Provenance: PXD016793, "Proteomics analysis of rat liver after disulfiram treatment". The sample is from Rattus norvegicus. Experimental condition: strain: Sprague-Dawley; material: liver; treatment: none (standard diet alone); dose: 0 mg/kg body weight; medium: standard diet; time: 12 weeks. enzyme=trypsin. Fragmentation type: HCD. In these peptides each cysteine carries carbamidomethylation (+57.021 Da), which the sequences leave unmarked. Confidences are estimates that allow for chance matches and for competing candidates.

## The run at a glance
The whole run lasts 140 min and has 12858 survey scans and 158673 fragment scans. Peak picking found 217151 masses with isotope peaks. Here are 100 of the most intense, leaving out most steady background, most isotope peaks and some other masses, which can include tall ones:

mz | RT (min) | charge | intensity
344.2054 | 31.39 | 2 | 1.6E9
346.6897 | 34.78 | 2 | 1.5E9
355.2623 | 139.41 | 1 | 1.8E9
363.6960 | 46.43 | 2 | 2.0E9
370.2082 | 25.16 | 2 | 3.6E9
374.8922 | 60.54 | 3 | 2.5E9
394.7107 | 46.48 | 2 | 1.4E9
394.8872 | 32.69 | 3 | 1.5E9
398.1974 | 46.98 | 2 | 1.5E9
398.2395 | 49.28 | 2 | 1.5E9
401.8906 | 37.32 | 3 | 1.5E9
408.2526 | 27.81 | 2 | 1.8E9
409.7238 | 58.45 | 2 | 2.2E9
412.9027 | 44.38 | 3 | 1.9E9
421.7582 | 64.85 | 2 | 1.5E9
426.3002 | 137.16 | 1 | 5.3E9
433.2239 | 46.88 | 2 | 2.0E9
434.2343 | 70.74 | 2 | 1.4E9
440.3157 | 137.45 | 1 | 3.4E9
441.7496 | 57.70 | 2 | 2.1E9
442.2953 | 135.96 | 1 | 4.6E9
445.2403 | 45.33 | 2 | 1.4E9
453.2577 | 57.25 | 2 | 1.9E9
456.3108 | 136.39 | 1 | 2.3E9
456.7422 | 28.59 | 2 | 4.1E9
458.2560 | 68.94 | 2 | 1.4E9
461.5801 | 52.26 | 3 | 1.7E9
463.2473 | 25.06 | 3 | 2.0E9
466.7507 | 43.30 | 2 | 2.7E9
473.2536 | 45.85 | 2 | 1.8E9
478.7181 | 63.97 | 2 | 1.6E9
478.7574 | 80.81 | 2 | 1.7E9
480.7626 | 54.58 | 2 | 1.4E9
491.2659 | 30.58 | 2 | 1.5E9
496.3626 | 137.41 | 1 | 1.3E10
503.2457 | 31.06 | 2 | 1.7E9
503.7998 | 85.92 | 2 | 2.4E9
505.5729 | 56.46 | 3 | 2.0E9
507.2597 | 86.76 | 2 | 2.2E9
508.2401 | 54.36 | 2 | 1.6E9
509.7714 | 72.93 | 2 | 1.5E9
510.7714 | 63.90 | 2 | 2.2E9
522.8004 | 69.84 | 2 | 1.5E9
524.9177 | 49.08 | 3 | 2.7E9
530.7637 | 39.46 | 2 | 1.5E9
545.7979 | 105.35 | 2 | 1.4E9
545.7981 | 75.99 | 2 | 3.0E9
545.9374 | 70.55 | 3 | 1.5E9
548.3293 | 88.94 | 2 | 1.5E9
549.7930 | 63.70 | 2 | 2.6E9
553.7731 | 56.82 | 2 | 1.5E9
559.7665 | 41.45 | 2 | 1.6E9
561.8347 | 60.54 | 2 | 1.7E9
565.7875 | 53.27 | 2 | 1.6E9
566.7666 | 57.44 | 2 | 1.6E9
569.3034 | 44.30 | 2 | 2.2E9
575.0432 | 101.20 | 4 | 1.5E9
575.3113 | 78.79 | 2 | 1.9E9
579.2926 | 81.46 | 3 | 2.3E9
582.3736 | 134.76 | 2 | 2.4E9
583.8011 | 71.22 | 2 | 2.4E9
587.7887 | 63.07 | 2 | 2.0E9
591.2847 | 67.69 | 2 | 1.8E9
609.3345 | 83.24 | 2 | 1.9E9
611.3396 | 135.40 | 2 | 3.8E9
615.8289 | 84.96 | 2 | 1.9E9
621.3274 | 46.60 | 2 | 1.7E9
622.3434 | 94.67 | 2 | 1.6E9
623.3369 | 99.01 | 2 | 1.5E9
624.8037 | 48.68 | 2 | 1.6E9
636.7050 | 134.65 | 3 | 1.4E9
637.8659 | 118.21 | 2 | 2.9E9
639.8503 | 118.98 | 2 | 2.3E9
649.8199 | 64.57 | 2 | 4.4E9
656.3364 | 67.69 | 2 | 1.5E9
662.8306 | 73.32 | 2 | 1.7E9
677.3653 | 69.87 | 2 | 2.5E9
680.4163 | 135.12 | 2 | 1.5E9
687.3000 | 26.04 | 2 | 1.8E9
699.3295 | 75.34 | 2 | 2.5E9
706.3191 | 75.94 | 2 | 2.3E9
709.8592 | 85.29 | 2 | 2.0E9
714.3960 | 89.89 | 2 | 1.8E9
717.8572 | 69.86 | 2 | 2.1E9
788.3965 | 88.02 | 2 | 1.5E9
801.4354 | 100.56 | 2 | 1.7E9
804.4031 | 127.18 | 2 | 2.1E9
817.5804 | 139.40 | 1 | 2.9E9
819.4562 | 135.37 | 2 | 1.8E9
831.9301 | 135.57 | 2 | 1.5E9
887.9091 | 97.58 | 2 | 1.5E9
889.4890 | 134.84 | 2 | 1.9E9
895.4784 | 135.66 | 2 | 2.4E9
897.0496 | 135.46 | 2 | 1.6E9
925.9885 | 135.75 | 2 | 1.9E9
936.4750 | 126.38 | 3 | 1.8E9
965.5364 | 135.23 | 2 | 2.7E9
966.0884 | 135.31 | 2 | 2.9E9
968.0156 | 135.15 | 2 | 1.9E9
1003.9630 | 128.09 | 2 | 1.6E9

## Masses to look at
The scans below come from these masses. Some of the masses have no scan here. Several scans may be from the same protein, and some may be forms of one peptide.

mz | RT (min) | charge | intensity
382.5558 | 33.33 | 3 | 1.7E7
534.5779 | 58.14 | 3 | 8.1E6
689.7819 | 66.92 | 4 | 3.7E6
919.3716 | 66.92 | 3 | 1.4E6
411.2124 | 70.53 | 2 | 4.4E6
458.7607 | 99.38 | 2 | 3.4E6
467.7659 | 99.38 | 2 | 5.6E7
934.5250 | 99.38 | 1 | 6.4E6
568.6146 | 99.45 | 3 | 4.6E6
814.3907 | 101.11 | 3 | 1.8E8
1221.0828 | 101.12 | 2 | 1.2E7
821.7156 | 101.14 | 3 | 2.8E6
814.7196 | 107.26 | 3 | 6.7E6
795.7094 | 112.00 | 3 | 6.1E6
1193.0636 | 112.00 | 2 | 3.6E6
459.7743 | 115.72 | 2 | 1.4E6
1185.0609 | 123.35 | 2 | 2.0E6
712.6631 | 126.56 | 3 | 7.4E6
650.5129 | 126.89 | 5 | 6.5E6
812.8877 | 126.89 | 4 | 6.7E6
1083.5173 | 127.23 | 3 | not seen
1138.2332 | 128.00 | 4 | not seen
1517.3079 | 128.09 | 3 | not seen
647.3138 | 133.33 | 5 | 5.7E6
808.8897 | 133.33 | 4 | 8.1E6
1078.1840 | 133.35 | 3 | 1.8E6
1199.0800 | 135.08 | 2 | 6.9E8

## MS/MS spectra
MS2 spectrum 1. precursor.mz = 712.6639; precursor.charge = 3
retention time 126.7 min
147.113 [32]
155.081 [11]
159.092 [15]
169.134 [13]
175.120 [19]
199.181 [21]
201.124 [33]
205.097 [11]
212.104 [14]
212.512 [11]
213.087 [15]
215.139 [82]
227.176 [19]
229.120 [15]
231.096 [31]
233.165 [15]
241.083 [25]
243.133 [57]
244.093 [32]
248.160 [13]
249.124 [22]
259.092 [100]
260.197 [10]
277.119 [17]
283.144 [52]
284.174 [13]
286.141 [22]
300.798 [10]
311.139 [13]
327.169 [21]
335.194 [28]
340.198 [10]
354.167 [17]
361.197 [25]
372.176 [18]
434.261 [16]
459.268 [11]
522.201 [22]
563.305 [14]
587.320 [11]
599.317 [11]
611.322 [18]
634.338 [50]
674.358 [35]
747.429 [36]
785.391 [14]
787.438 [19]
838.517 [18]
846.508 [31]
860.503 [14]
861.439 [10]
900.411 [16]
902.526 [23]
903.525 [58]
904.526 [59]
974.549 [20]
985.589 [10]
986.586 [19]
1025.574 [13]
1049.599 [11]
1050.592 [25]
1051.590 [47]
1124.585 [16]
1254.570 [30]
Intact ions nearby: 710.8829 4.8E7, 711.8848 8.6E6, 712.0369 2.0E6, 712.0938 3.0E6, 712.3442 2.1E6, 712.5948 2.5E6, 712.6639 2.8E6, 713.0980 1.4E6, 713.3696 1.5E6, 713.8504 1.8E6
Explained peaks: no assignments
Call: not identified

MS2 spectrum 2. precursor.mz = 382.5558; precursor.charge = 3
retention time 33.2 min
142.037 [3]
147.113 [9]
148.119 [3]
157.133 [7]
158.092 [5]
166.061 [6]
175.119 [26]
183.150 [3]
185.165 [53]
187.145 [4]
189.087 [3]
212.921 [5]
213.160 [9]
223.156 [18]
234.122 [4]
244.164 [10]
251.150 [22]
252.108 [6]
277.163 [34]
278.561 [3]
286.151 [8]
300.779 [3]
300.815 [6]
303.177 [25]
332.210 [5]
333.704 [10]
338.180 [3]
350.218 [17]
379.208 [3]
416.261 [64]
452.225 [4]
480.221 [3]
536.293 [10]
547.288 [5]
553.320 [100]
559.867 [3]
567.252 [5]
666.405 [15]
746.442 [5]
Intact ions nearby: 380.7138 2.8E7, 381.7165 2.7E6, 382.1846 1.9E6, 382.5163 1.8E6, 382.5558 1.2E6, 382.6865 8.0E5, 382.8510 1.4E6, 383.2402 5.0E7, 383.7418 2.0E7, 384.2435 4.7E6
Explained peaks: y1 +R (175.119), y3 +QL (416.261), y4 +H (553.320), y4 2+ (277.163), b2 +VL (213.160), y1-NH3 (158.092), y4-NH3 (536.293), a2 (185.165), internal HQL (379.208)
Call: VLATAHHQLR
Match probability: 0.40

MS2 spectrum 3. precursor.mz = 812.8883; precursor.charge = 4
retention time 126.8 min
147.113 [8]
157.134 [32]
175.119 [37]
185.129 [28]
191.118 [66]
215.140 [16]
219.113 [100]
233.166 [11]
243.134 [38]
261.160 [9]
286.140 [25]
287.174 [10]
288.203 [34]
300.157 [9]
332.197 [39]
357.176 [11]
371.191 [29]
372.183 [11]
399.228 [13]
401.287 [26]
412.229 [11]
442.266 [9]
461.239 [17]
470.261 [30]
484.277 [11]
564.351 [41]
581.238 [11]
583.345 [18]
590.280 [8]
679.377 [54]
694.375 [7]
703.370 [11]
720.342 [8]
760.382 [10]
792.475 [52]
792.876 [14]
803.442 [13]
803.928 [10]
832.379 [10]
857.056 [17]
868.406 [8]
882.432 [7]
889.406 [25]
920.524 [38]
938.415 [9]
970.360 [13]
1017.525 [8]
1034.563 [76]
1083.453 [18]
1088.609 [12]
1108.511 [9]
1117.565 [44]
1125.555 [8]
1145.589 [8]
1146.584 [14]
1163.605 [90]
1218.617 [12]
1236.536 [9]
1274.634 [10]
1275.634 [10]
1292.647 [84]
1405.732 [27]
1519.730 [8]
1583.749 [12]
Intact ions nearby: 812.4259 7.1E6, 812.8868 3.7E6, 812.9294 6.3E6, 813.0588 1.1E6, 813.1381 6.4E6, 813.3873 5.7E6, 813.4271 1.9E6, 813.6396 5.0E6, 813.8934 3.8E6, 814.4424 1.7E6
Explained peaks: y1 +K (147.113), y3 +HQ (412.229), y6 +WFH (882.432), y8 +DK (1125.555), y12 (1583.749), y20 2+ (1236.536), y21 3+ +P (857.056), y22 3+ +P (889.406), b2 +AI (185.129), b4 +VD (399.228), b5 +A (470.261), b6 +L (583.345), y8-NH3 (1108.511), a2 (157.134), a5 (442.266)
Call: AIVDALPPPCESACALPM[Oxidation]DVDKWFHHQK
Match probability: 0.90
Probable co-eluting peptide: AFLEENQLDYIIR (2+, m/z 812.43): y1 (175.119), b2 (219.113), y2 (288.203), b3 (332.197), y3 (401.287), b4 (461.239), y4 (564.351), b5 (590.280), y5 (679.377), b7 (832.379), y7 (920.524), y8 (1034.563), y9 (1163.605), y10 (1292.647), y11 (1405.732)

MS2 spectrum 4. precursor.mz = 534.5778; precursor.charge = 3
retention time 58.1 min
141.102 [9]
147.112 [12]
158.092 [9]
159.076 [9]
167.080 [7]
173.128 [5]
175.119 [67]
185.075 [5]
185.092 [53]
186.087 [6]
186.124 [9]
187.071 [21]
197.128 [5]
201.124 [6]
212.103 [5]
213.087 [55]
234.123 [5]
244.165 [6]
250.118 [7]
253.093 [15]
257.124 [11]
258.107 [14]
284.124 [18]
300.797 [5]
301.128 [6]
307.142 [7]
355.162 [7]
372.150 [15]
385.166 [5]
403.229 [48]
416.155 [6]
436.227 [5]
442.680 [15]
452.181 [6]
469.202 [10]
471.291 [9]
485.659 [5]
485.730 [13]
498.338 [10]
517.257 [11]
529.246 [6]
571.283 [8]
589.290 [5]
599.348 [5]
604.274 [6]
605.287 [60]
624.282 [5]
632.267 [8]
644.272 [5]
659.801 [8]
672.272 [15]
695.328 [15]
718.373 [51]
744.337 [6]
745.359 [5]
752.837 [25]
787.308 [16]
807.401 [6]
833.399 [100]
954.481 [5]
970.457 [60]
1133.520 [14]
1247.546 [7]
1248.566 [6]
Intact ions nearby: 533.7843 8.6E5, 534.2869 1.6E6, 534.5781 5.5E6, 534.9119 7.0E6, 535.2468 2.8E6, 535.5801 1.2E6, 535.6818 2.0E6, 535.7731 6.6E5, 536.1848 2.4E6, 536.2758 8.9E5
Explained peaks: y1 +R (175.119), y3 +VE (403.229), y5 +SD (605.287), y6 +I (718.373), y7 +D (833.399), y8 +H (970.457), y8 2+ (485.730), y9 +Y (1133.520), y10 2+ +N (624.282), y11 2+ +A (659.801), y12 2+ +A (695.328), y13 2+ +D (752.837), b2 +PD (213.087), b3 +A (284.124), b4 +A (355.162), b5 +N (469.202), b6 +Y (632.267), b7 2+ +H (385.166), b8 2+ +D (442.680), y1-NH3 (158.092), b5-NH3 (452.181), a2 (185.092), a6 (604.274), internal DA-CO (159.076), internal IS-CO (173.128), internal AN (186.087), internal DA (187.071), internal IS (201.124), internal HD (253.093), internal AAN (257.124), internal DAA (258.107), internal YH (301.128), internal DAAN (372.150), internal YHD (416.155)
Call: PDAANYHDISDVER
Match probability: 0.99

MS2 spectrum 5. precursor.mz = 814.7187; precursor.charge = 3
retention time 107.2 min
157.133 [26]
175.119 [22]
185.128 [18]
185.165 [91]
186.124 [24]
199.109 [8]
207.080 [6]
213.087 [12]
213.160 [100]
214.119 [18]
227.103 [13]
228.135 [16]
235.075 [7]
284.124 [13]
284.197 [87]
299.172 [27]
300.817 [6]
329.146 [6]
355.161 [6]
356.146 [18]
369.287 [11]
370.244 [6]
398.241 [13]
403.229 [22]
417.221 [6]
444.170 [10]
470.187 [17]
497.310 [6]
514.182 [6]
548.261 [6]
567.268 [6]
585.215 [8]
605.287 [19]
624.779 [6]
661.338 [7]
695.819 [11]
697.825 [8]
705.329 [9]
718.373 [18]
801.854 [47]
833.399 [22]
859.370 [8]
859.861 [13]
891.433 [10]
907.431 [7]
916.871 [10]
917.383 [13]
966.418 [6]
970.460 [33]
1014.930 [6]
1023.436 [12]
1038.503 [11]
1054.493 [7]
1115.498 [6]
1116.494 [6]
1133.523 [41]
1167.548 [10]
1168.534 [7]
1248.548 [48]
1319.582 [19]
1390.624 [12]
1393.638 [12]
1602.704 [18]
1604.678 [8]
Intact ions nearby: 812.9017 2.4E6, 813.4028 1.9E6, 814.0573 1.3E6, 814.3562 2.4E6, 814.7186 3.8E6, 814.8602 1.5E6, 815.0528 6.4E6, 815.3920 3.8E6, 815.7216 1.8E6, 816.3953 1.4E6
Compared with scan 4, this peptide measures about 840.42 Da heavier. Recurring here: that scan's y1, y3, y5, y6, y7, y8 and y9.
Explained peaks: y1 +R (175.119), y3 +VE (403.229), y5 +SD (605.287), y6 +I (718.373), y7 +D (833.399), y8 +H (970.460), y9 +Y (1133.523), y9 2+ (567.268), y10 +N[Deamidated] (1248.548), y10 2+ (624.779), y11 +A (1319.582), y12 +A (1390.624), y12 2+ (695.819), y14 +PD (1602.704), y14 2+ (801.854), y15 2+ +D (859.370), y17 2+ +VD (966.418), y18 2+ +N (1023.436), y20 2+ +AI (1115.498), b2 +VI (213.160), b3 +A (284.197), y9-NH3 (1116.494), y18-NH3 2+ (1014.930), a2 (185.165), internal IA-CO (157.133), internal IA (185.128), internal NV-CO (186.124), internal DP (213.087), internal NV (214.119), internal IN (228.135), internal PDA (284.124), internal AIN (299.172), internal NVD (329.146), internal PDAA (355.161), internal AINV (398.241), internal NVDD (444.170), internal PDAAN[Deamidated] (470.187)
Call: VIAINVDDPDAAN[Deamidated]YHDISDVER
Match probability: 0.99

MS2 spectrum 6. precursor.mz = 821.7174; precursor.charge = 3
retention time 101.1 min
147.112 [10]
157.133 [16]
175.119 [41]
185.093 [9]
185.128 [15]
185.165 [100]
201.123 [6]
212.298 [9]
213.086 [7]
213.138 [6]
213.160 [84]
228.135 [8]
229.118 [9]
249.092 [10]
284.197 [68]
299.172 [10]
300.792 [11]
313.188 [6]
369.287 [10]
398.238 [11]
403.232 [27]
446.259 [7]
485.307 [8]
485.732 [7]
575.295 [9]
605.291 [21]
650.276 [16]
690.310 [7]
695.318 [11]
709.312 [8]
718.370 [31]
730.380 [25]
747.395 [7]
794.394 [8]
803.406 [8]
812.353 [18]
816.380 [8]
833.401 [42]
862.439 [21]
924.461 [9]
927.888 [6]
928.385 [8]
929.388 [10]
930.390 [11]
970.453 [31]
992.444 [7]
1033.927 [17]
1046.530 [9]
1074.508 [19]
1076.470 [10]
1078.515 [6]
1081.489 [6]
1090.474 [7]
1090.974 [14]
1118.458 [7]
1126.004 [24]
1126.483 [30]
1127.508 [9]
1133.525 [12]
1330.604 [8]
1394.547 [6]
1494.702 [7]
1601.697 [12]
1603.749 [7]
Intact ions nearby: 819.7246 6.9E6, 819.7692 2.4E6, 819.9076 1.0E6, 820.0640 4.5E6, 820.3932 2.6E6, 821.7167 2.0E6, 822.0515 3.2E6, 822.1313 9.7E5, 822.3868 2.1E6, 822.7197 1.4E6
Against scan 5, this peptide measures about 21.00 Da heavier. The peaks in common include that scan's b3, y1, y3, y5, y6, y7, y8 and y9. Shifted by that mass, divided by the ion's charge: that scan's y18 2+ to 1033.927, y20 2+ to 1126.004.
Explained peaks: y1 +R (175.119), y3 +VE (403.232), y5 +SD (605.291), y6 +I (718.370), y7 +D (833.401), y8 +H (970.453), y8 2+ (485.732), y9 +Y (1133.525), y12 2+ +AAN (695.318), y14 +PD (1601.697), y18 2+ (1033.927), y19 2+ +I (1090.474), y20 2+ +A (1126.004), b2 +VI (213.160), b3 +A (284.197), b7 (747.395), b8 +D (862.439), b10 +PD (1074.508), b13 +AAN (1330.604), y7-NH3 (816.380), y19-H2O 2+ (1081.489), b7-NH3 (730.380), a2 (185.165), internal IA-CO (157.133), internal DP-CO (185.093), internal IA (185.128), internal IS (201.123), internal DP (213.086), internal IN (228.135), internal DI (229.118), internal AIN (299.172), internal AINV (398.238), y19 2+ M+1 (1090.974)
Call: VIAINVDDPDAANYHDISDVER with a sodium ion in place of a proton (+21.982 Da); the site is not settled
Match probability: 0.90

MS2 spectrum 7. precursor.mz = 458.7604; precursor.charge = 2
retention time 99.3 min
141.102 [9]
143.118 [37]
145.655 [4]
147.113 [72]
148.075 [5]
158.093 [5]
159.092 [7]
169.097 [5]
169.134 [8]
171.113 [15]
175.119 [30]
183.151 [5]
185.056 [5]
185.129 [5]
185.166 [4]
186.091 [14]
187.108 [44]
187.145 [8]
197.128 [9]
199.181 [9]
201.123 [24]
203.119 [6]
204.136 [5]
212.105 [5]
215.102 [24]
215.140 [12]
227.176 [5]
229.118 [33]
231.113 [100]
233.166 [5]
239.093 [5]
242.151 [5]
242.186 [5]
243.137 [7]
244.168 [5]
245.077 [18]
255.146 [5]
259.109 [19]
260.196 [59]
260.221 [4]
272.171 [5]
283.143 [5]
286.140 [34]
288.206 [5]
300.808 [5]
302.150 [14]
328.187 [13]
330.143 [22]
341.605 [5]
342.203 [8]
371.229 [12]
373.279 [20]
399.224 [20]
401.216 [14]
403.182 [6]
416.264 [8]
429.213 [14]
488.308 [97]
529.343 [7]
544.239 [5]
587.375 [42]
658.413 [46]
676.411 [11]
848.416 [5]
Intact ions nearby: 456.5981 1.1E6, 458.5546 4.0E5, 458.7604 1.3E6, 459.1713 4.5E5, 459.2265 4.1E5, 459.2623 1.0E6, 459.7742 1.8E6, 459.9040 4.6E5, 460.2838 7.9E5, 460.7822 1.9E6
Explained peaks: y1 +K (147.113), y2 +I (260.196), y3 +I (373.279), y4 +D (488.308), y5 +V (587.375), y6 +A (658.413), b2 +[Glu->pyro-Glu]-EF (259.109), b3 +A (330.143), b4 +V (429.213), b5 +D (544.239), y2-H2O (242.186), a2 (231.113), a3 (302.150), a4 (401.216), internal AV-CO (143.118), internal AV (171.113), internal VD-CO (187.108), internal II-CO (199.181), internal DI-CO (201.123), internal VD (215.102), internal II (227.176), internal DI (229.118), internal AVD (286.140), internal VDI (328.187), internal DII (342.203), internal AVDI (399.224)
Call: [Glu->pyro-Glu]-EFAVDIIK
Match probability: 0.75

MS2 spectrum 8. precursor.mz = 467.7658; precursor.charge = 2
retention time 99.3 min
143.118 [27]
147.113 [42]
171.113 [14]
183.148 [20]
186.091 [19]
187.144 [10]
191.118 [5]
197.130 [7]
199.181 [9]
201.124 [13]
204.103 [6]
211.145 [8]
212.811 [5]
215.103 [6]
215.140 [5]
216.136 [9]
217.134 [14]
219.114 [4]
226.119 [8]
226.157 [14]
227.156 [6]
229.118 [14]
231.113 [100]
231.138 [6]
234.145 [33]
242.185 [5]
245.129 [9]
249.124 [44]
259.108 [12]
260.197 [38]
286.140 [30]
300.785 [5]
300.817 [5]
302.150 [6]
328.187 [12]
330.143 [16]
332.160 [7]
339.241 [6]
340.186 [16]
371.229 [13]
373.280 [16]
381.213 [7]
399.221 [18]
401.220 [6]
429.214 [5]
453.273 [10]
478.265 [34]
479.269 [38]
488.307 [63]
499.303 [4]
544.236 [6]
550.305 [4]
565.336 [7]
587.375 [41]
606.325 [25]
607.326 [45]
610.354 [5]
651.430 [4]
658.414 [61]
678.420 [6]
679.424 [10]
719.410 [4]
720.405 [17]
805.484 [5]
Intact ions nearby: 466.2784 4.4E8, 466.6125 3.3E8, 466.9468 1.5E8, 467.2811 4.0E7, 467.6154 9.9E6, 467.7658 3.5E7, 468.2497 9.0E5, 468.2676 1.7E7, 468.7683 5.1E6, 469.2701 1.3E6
Explained peaks: y1 +K (147.113), y2 +I (260.197), y3 +I (373.280), y4 +D (488.307), y5 +V (587.375), y6 +A (658.414), y7 +F (805.484), y2-H2O (242.185), b2-H2O (259.108), b3-H2O (330.143), b4-H2O (429.214), b5-H2O (544.236), a2 (249.124), internal AVD (286.140), internal VDI (328.187), internal AVDI (399.221)
Call: EFAVDIIK
Match probability: 0.99

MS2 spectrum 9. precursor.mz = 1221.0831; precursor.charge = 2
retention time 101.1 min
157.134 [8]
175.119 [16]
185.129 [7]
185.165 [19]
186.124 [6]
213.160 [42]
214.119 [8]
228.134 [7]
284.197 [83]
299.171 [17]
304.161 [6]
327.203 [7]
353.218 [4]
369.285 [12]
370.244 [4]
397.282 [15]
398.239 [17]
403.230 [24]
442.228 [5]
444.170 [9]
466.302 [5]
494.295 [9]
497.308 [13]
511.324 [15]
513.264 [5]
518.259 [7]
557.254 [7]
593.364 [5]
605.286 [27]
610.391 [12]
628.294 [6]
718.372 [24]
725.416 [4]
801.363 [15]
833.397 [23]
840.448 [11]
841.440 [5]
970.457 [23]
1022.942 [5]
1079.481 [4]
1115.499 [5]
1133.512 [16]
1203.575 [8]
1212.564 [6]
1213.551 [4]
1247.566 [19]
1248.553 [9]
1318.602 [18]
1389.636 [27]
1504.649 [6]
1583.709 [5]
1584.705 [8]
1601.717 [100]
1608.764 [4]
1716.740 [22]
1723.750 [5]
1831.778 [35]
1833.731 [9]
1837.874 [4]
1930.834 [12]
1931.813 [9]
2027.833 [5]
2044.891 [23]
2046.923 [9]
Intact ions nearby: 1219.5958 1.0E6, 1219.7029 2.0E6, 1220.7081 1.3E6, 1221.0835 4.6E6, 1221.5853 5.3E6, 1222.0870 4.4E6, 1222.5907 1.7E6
Against scan 5, this peptide measures about 0.98 Da lighter. Shared peaks include scan 5's b3, y1, y3, y5, y6, y7, y8 and y9. Shifted by that mass, divided by the ion's charge: that scan's y10 to 1247.566, y11 to 1318.602, y12 to 1389.636, y14 to 1601.717, y14 2+ to 801.363.
Explained peaks: y1 +R (175.119), y2 +E (304.161), y3 +V (403.230), y4 +D (518.259), y5 +S (605.286), y6 +I (718.372), y7 +D (833.397), y8 +H (970.457), y9 +Y (1133.512), y10 +N (1247.566), y11 +A (1318.602), y12 +A (1389.636), y13 +D (1504.649), y14 +P (1601.717), y14 2+ (801.363), y15 +D (1716.740), y16 +D (1831.778), y17 +V (1930.834), y18 +N (2044.891), y18 2+ (1022.942), y19 2+ +I (1079.481), b2 +VI (213.160), b3 +A (284.197), b4 +I (397.282), b5 +N (511.324), b6 +V (610.391), b7 +D (725.416), b8 +D (840.448), b15 (1608.764), y9-H2O (1115.499), y14-H2O (1583.709), y14-NH3 (1584.705), y18-NH3 (2027.833), b5-NH3 (494.295), b6-NH3 (593.364), a2 (185.165), a4 (369.285), p-NH3 2+ (1212.564), internal IA-CO (157.134), internal IA (185.129), internal NV-CO (186.124), internal NV (214.119), internal IN (228.134), internal AIN (299.171), internal INV (327.203), internal AINV (398.239), internal INVD (442.228), internal NVDD (444.170)
Call: VIAINVDDPDAANYHDISDVER
Match probability: 0.99

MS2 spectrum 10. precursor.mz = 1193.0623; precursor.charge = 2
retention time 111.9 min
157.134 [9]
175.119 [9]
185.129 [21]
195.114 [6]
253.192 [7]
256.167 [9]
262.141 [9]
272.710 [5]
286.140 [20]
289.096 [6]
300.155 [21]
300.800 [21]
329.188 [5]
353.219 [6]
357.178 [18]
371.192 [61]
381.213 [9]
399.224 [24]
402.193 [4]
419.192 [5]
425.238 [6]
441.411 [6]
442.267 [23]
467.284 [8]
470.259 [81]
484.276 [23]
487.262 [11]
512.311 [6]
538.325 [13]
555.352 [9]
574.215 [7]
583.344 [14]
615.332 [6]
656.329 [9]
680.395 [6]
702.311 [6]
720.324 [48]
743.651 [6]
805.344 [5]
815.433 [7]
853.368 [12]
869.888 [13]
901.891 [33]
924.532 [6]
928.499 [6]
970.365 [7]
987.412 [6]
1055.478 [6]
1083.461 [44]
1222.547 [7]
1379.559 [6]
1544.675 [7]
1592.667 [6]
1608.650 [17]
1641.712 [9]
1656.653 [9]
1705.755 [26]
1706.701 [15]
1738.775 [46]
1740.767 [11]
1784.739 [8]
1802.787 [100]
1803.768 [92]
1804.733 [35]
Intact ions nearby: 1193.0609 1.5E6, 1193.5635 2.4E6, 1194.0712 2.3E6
Against scan 3, the neutral mass is about 863.41 Da lighter. Shared peaks include scan 3's b2, b4, b5 and b6. Shifted by that mass: scan 3's y8 to 262.141 (y2 here), y12 to 720.324 (y6 here).
Explained peaks: y2 +DK (262.141), y6 (720.324), y11 (1222.547), y14 +PCE (1608.650), y15 +P (1705.755), y15 2+ (853.368), y16 +P (1802.787), y16 2+ (901.891), b2 +AI (185.129), b4 +VD (399.224), b5 +A (470.259), b6 +L (583.344), b7 +P (680.395), y6-CH4SO (656.329), y6-H2O (702.311), y14-CH4SO (1544.675), y16-CH4SO (1738.775), y16-H2O (1784.739), y16-CH4SO 2+ (869.888), b4-H2O (381.213), a2 (157.134), a5 (442.267), a6 (555.352), internal VDA (286.140), internal DAL (300.155), internal PM[Oxidation]DVD (574.215)
Call: AIVDALPPPCESACALPM[Oxidation]DVDK
Match probability: 0.90

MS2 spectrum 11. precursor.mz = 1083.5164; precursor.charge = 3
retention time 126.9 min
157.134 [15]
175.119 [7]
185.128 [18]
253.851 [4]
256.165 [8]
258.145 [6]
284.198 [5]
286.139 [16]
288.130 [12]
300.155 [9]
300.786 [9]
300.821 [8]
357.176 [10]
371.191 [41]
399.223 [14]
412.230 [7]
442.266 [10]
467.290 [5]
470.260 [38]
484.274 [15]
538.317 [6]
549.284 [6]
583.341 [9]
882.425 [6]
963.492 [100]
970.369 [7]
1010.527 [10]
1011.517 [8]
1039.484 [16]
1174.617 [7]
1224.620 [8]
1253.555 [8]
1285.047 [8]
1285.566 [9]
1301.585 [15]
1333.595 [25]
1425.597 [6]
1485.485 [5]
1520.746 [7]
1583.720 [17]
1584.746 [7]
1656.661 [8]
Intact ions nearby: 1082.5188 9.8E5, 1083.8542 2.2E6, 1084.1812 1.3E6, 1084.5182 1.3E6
The same neutral mass as scan 3, at another charge and at about the same time. Recurring here: that scan's b2, b4, b5, b6, y3, y6 and y12.
Explained peaks: y3 +HQK (412.230), y4 +H (549.284), y6 +WF (882.425), y7 +K (1010.527), y9 +VD (1224.620), y12 +PM[Oxidation]D (1583.720), y22 2+ (1333.595), b2 +AI (185.128), b3 +V (284.198), b4 +D (399.223), b5 +A (470.260), b6 +L (583.341), y2-NH3 (258.145), a2 (157.134), a5 (442.266), internal VDA (286.139), internal DAL (300.155)
Call: AIVDALPPPCESACALPM[Oxidation]DVDKWFHHQK
Match probability: 0.90

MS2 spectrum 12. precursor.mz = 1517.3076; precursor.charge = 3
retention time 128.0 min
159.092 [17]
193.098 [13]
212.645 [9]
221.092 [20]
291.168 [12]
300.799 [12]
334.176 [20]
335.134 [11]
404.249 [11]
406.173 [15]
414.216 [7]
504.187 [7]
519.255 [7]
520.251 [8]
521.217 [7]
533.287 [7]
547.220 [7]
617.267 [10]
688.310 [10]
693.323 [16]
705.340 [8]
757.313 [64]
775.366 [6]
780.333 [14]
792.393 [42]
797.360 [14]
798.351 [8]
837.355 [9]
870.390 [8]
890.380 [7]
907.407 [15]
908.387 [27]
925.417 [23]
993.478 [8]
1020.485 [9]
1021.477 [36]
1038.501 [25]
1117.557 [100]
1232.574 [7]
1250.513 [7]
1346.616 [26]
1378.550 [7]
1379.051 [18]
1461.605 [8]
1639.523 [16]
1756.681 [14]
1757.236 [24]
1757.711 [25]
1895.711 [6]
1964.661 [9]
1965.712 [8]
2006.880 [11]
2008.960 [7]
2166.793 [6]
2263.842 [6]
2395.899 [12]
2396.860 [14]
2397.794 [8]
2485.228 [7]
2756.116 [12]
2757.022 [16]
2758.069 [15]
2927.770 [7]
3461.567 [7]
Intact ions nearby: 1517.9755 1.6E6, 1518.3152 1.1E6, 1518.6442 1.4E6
Explained peaks: y3 +GSK (291.168), y4 +I (404.249), y5 +E (533.287), y6 +C (693.323), y7 +V (792.393), y8 +D (907.407), y9 +I (1020.485), y10 +P (1117.557), y11 +D (1232.574), y12 +N (1346.616), y25 (2756.116), y25 2+ (1378.550), y31 2+ (1756.681), b2 +GY (221.092), b3 +I (334.176), b4 +W (520.251), b6 +NY (797.360), b8 +GA (925.417), b9 +I (1038.501), y7-NH3 (775.366), y8-NH3 (890.380), b5-NH3 (617.267), b6-NH3 (780.333), b7-NH3 (837.355), b8-NH3 (908.387), b9-NH3 (1021.477), a2 (193.098), internal NYG (335.134), internal NYGA (406.173), internal PQTWED (757.313), Imm-W (159.092), y25 2+ M+1 (1379.051)
Call: GYIWNYGAIPQTWEDPGHSDEHTGCCGDNDPIDVCEIGSK
Match probability: 0.90

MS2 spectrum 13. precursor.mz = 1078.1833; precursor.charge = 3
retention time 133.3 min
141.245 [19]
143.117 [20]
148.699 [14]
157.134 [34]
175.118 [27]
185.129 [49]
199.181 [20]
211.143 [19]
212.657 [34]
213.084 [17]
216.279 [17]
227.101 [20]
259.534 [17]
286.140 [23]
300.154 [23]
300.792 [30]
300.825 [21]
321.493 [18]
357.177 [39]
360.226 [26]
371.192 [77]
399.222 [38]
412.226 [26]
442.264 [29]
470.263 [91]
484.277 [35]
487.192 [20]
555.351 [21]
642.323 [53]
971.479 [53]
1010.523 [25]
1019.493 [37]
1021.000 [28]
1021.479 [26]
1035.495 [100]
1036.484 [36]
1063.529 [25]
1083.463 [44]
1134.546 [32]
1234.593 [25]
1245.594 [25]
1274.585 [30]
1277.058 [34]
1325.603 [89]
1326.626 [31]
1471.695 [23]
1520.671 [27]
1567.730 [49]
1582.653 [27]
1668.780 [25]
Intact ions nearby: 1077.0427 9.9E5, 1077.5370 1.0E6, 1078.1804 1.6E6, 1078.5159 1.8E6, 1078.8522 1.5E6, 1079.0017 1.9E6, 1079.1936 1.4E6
Compared with scan 3, the neutral mass is about 16.00 Da lighter. The peaks in common include that scan's b2, b4, b5 and y3. Shifted by that mass: scan 3's y12 to 1567.730.
Explained peaks: y3 +HQK (412.226), y7 (1010.523), y12 (1567.730), y17 2+ (1035.495), y21 2+ (1277.058), y22 2+ +P (1325.603), b2 +AI (185.129), b4 +VD (399.222), b5 +A (470.263), a2 (157.134), a5 (442.264), internal VDA (286.140), internal DAL (300.154)
Call: AIVDALPPPCESACALPMDVDKWFHHQK
Match probability: 0.90

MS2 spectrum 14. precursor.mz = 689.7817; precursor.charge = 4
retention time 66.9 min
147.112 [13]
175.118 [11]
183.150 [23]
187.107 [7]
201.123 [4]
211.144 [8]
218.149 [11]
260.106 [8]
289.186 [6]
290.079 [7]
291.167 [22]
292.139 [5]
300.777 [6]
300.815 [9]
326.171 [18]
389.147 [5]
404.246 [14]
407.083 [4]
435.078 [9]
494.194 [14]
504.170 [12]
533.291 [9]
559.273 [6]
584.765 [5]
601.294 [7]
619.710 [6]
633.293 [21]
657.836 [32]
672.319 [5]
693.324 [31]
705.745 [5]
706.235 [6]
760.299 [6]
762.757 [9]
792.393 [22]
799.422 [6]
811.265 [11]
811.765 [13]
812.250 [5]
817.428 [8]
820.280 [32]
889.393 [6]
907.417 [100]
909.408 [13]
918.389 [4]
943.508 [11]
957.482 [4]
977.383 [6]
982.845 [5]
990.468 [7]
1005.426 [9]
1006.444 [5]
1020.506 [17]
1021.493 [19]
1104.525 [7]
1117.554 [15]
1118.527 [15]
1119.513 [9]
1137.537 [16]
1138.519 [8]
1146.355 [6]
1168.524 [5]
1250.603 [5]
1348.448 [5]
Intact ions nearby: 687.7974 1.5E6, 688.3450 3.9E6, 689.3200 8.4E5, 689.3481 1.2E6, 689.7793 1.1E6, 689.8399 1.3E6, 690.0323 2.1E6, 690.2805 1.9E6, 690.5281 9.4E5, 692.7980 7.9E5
Against scan 12, this peptide measures about 1793.80 Da lighter. The peaks in common include that scan's y3, y4, y5, y6, y7, y8, y9 and y10.
Explained peaks: y1 +K (147.112), y3 +GS (291.167), y4 +I (404.246), y5 +E (533.291), y6 +C (693.324), y7 +V (792.393), y8 +D (907.417), y9 +I (1020.506), y10 +P (1117.554), y10 2+ (559.273), b3 +PGH (292.139), b5 +SD (494.194), b7 +EH (760.299), b11 2+ (619.710), b13 2+ +GD (705.745), b14 2+ +N (762.757), b15 2+ +D (820.280), b18 2+ +PID (982.845), y8-H2O (889.393), b15-H2O 2+ (811.265), b15-NH3 2+ (811.765), internal PI-CO (183.150), internal PI (211.144), internal VC (260.106), internal CE (290.079), internal DPI (326.171), internal VCE (389.147)
Call: PGHSDEHTGCCGDNDPIDVCEIGSK
Match probability: 0.99

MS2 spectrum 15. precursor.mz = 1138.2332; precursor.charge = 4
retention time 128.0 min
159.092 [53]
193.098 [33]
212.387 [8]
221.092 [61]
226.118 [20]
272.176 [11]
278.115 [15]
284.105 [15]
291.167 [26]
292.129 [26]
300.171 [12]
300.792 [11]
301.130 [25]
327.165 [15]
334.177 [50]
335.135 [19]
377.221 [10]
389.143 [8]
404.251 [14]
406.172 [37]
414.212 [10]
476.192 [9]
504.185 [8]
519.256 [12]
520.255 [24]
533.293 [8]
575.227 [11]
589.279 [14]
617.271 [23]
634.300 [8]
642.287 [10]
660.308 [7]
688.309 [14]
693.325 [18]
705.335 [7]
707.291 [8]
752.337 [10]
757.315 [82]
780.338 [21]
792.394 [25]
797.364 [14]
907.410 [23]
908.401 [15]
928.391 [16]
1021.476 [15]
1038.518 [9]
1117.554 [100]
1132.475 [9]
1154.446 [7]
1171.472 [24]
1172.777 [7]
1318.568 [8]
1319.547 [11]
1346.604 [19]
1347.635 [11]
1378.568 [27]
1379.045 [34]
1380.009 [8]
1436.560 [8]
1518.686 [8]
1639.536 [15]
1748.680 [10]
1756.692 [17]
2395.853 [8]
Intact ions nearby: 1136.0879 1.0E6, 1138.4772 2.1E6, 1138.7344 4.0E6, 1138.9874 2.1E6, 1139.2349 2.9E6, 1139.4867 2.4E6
The same neutral mass as scan 12, at another charge and at about the same time. Recurring here: scan 12's y4, y5, y6, y7, y8, y10, y25 2+ and y31 2+.
Explained peaks: y3 +GSK (291.167), y4 +I (404.251), y5 +E (533.293), y6 +C (693.325), y7 +V (792.394), y8 +D (907.410), y10 +PI (1117.554), y14 (1518.686), y25 2+ (1378.568), y31 2+ (1756.692), y31 3+ (1171.472), b2 +GY (221.092), b3 +I (334.177), b4 +W (520.255), b5 +N (634.300), b6 +Y (797.364), b9 +GAI (1038.518), b5-NH3 (617.271), b6-NH3 (780.338), b8-NH3 (908.401), b9-NH3 (1021.476), b12-NH3 (1347.635), a2 (193.098), internal PQ (226.118), internal IW-CO (272.176), internal NY (278.115), internal YGA (292.129), internal IW (300.171), internal WN (301.130), internal PQT (327.165), internal NYG (335.135), internal NYGA (406.172), internal IWN (414.212), internal PQTWE (642.287), internal PQTWED (757.315), Imm-W (159.092)
Call: GYIWNYGAIPQTWEDPGHSDEHTGCCGDNDPIDVCEIGSK
Match probability: 0.90

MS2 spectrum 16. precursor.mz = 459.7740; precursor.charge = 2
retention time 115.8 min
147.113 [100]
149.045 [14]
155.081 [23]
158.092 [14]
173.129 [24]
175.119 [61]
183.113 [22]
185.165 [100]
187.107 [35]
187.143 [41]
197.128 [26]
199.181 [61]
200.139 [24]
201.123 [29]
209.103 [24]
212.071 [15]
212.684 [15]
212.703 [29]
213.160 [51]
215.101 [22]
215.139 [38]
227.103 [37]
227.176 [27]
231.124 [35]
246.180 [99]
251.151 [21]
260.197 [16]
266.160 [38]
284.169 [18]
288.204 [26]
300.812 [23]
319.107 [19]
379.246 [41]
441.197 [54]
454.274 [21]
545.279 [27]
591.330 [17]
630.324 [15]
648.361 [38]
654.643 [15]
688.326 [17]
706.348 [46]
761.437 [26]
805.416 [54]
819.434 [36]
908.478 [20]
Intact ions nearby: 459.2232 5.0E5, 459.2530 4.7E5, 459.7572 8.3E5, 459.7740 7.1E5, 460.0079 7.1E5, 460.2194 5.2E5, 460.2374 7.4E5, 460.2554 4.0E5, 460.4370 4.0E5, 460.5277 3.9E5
Explained peaks: no assignments
Call: unidentified

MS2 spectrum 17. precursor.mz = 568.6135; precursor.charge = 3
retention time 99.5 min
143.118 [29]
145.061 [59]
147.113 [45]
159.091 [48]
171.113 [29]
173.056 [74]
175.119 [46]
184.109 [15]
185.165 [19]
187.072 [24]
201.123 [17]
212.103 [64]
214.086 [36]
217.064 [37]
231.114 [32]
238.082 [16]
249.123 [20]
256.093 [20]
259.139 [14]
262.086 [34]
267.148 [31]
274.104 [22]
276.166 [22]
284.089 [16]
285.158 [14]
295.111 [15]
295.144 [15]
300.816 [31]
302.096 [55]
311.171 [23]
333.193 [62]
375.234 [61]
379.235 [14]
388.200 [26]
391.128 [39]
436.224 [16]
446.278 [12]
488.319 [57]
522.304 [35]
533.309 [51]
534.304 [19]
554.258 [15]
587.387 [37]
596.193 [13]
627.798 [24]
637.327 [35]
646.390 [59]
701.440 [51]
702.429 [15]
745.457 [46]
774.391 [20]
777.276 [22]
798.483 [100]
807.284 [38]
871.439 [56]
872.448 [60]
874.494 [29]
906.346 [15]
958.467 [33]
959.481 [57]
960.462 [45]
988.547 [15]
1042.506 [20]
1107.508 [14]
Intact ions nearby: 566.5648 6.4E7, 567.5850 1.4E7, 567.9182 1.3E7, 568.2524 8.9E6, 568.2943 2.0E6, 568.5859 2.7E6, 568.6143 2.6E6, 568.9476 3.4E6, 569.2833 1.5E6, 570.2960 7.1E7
Explained peaks: y1 +R (175.119), y2 +T (276.166), y3 +V (375.234), y4 +I (488.319), y5 +V (587.387), y7 +PN (798.483), b2 +VA (171.113), b6 (596.193), b8 +PN (807.284), b9 +V (906.346), y2-NH3 (259.139), a2 (143.118), internal PNV (311.171)
Call: VAVSADPNVPNVIVTR and an iron(III) ion in place of three protons (+52.911 Da), position not fixed by the fragments
Match probability: 0.90

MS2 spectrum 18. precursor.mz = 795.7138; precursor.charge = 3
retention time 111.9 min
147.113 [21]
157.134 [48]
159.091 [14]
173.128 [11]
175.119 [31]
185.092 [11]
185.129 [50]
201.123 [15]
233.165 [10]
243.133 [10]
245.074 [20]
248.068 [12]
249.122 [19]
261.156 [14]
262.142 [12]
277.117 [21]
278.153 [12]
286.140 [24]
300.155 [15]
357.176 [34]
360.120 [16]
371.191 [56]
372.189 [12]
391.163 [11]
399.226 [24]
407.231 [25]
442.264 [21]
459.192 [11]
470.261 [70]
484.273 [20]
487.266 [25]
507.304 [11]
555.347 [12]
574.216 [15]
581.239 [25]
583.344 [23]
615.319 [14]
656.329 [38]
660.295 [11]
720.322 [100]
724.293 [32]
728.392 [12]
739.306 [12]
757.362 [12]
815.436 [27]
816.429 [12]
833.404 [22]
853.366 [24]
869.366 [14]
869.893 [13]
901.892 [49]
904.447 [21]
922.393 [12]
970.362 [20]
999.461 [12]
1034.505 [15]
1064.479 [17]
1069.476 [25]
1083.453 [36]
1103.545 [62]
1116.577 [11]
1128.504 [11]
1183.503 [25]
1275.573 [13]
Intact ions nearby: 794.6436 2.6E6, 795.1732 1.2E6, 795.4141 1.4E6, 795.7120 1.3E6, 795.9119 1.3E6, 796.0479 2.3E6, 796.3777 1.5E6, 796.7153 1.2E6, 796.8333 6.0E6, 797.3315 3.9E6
Same neutral mass as scan 10, at another charge and at about the same time. Recurring here: that scan's b2, b4, b5, b6, y2, y6, y15 2+ and y16 2+.
Explained peaks: y1 +K (147.113), y2 +D (262.142), y6 (720.322), y7 +L (833.404), y8 +A (904.447), y9 +C (1064.479), y15 2+ (853.366), y16 2+ +P (901.892), b2 +AI (185.129), b4 +VD (399.226), b5 +A (470.261), b6 +L (583.344), y6-CH4SO (656.329), y16-CH4SO 2+ (869.893), a2 (157.134), a5 (442.264), a6 (555.347), internal VDA (286.140), internal DAL (300.155), internal PM[Oxidation]D (360.120), internal PM[Oxidation]DV (459.192), internal PM[Oxidation]DVD (574.216), internal PPPCE (581.239)
Call: AIVDALPPPCESACALPM[Oxidation]DVDK
Match probability: 0.99

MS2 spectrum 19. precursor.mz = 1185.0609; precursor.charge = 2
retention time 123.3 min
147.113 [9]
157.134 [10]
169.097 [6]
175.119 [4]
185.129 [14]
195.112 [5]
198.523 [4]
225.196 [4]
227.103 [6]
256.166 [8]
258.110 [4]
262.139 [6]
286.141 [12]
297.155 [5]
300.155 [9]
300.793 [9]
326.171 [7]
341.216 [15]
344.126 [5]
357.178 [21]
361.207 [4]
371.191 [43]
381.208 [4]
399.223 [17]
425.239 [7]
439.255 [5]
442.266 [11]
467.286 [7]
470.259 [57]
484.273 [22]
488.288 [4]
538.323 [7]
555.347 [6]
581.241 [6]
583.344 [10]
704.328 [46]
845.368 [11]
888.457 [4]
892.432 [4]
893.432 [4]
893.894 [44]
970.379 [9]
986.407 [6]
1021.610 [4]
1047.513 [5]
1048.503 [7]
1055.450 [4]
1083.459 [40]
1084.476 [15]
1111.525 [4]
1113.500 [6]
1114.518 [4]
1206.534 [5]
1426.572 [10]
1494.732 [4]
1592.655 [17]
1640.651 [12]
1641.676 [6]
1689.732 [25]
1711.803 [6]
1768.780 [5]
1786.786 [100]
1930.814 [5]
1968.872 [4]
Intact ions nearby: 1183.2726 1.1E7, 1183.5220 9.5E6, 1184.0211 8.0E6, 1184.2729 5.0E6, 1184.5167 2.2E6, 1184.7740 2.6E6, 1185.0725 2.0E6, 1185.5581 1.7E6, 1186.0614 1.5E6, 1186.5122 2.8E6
Against scan 10, the neutral mass is about 16.00 Da lighter. Shared peaks include that scan's b2, b4, b5, b6 and y2. Moved by the same mass, divided by the ion's charge: scan 10's y6 to 704.328, y11 to 1206.534, y14 to 1592.655, y15 to 1689.732, y15 2+ to 845.368.
Explained peaks: y1 +K (147.113), y2 +D (262.139), y3 +V (361.207), y6 +PMD (704.328), y8 +AL (888.457), y11 +SAC (1206.534), y14 +PCE (1592.655), y15 +P (1689.732), y15 2+ (845.368), y16 +P (1786.786), y16 2+ (893.894), b2 +AI (185.129), b4 +VD (399.223), b5 +A (470.259), b6 +L (583.344), y16-H2O (1768.780), y20-NH3 2+ (1084.476), b4-H2O (381.208), a2 (157.134), a5 (442.266), a6 (555.347), internal PP (195.112), internal VDA (286.141), internal DAL (300.155), internal PMD (344.126), internal PPPCE (581.241)
Call: AIVDALPPPCESACALPMDVDK
Match probability: 0.98

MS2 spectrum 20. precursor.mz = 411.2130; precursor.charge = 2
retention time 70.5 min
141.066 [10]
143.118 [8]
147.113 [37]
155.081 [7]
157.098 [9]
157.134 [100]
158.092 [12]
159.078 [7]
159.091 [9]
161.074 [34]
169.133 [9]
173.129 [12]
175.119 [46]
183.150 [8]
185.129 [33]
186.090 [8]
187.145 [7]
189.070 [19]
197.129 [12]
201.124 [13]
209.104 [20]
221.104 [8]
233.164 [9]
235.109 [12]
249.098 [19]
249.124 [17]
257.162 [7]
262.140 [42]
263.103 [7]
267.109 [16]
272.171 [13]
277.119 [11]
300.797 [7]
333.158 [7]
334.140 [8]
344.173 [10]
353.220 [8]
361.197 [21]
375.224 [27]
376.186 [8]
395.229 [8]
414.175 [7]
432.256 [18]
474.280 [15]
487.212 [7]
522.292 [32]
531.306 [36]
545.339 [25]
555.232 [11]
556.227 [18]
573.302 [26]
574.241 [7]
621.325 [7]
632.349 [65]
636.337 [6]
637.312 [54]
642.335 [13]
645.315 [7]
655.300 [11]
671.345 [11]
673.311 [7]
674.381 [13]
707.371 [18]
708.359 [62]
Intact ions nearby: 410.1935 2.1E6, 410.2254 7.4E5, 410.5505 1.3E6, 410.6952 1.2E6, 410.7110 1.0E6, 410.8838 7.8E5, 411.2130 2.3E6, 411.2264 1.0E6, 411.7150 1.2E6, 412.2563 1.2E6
Explained peaks: no assignments
Call: unassigned

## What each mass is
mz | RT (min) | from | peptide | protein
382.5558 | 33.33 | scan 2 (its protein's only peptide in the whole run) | VLATAHHQLR (only a guess) | Gpbar1, if the peptide is right (rests on one peptide)
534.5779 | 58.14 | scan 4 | PDAANYHDISDVER | Ppa1
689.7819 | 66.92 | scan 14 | PGHSDEHTGCCGDNDPIDVCEIGSK | Ppa1
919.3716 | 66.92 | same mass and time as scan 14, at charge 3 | PGHSDEHTGCCGDNDPIDVCEIGSK | Ppa1
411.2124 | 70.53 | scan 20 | unknown | -
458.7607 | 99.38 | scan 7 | [Glu->pyro-Glu]-EFAVDIIK (uncertain) | Ppa1, if the peptide is right
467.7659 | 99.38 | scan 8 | EFAVDIIK | Ppa1
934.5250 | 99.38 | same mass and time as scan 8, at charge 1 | EFAVDIIK | Ppa1
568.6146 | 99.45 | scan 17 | VAVSADPNVPNVIVTR, carrying an iron(III) ion in place of three protons (+52.911 Da) at an undetermined site | Arhgdia
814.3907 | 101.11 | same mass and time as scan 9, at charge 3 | VIAINVDDPDAANYHDISDVER | Ppa1
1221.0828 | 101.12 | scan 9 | VIAINVDDPDAANYHDISDVER | Ppa1
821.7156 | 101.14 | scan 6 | VIAINVDDPDAANYHDISDVER + a sodium ion in place of a proton (+21.982 Da) (site open) | Ppa1
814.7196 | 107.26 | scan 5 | VIAINVDDPDAAN[Deamidated]YHDISDVER | Ppa1
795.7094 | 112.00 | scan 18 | AIVDALPPPCESACALPM[Oxidation]DVDK | Ppa1
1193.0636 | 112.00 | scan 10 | AIVDALPPPCESACALPM[Oxidation]DVDK | Ppa1
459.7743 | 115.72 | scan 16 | unknown | -
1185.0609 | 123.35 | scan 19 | AIVDALPPPCESACALPMDVDK | Ppa1
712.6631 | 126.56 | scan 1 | unknown | -
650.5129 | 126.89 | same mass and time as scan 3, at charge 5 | AIVDALPPPCESACALPM[Oxidation]DVDKWFHHQK | Ppa1
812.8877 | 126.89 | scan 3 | AIVDALPPPCESACALPM[Oxidation]DVDKWFHHQK | Ppa1
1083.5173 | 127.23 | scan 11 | AIVDALPPPCESACALPM[Oxidation]DVDKWFHHQK | Ppa1
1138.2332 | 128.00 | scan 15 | GYIWNYGAIPQTWEDPGHSDEHTGCCGDNDPIDVCEIGSK | Ppa1
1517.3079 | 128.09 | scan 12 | GYIWNYGAIPQTWEDPGHSDEHTGCCGDNDPIDVCEIGSK | Ppa1
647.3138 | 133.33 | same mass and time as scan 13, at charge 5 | AIVDALPPPCESACALPMDVDKWFHHQK | Ppa1
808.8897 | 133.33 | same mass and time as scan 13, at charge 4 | AIVDALPPPCESACALPMDVDKWFHHQK | Ppa1
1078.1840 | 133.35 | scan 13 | AIVDALPPPCESACALPMDVDKWFHHQK | Ppa1
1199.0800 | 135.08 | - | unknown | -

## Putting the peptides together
- Scans 3, 4, 5, 6, 8, 9, 10, 11, 12, 13, 14, 15, 18 and 19: 7 peptides of inorganic diphosphatase (Ppa1, Q499R7). These scans cover residues 131-170, 198-219, 256-263 and 303-330 of its 331 residues. Scan 7 may belong here too.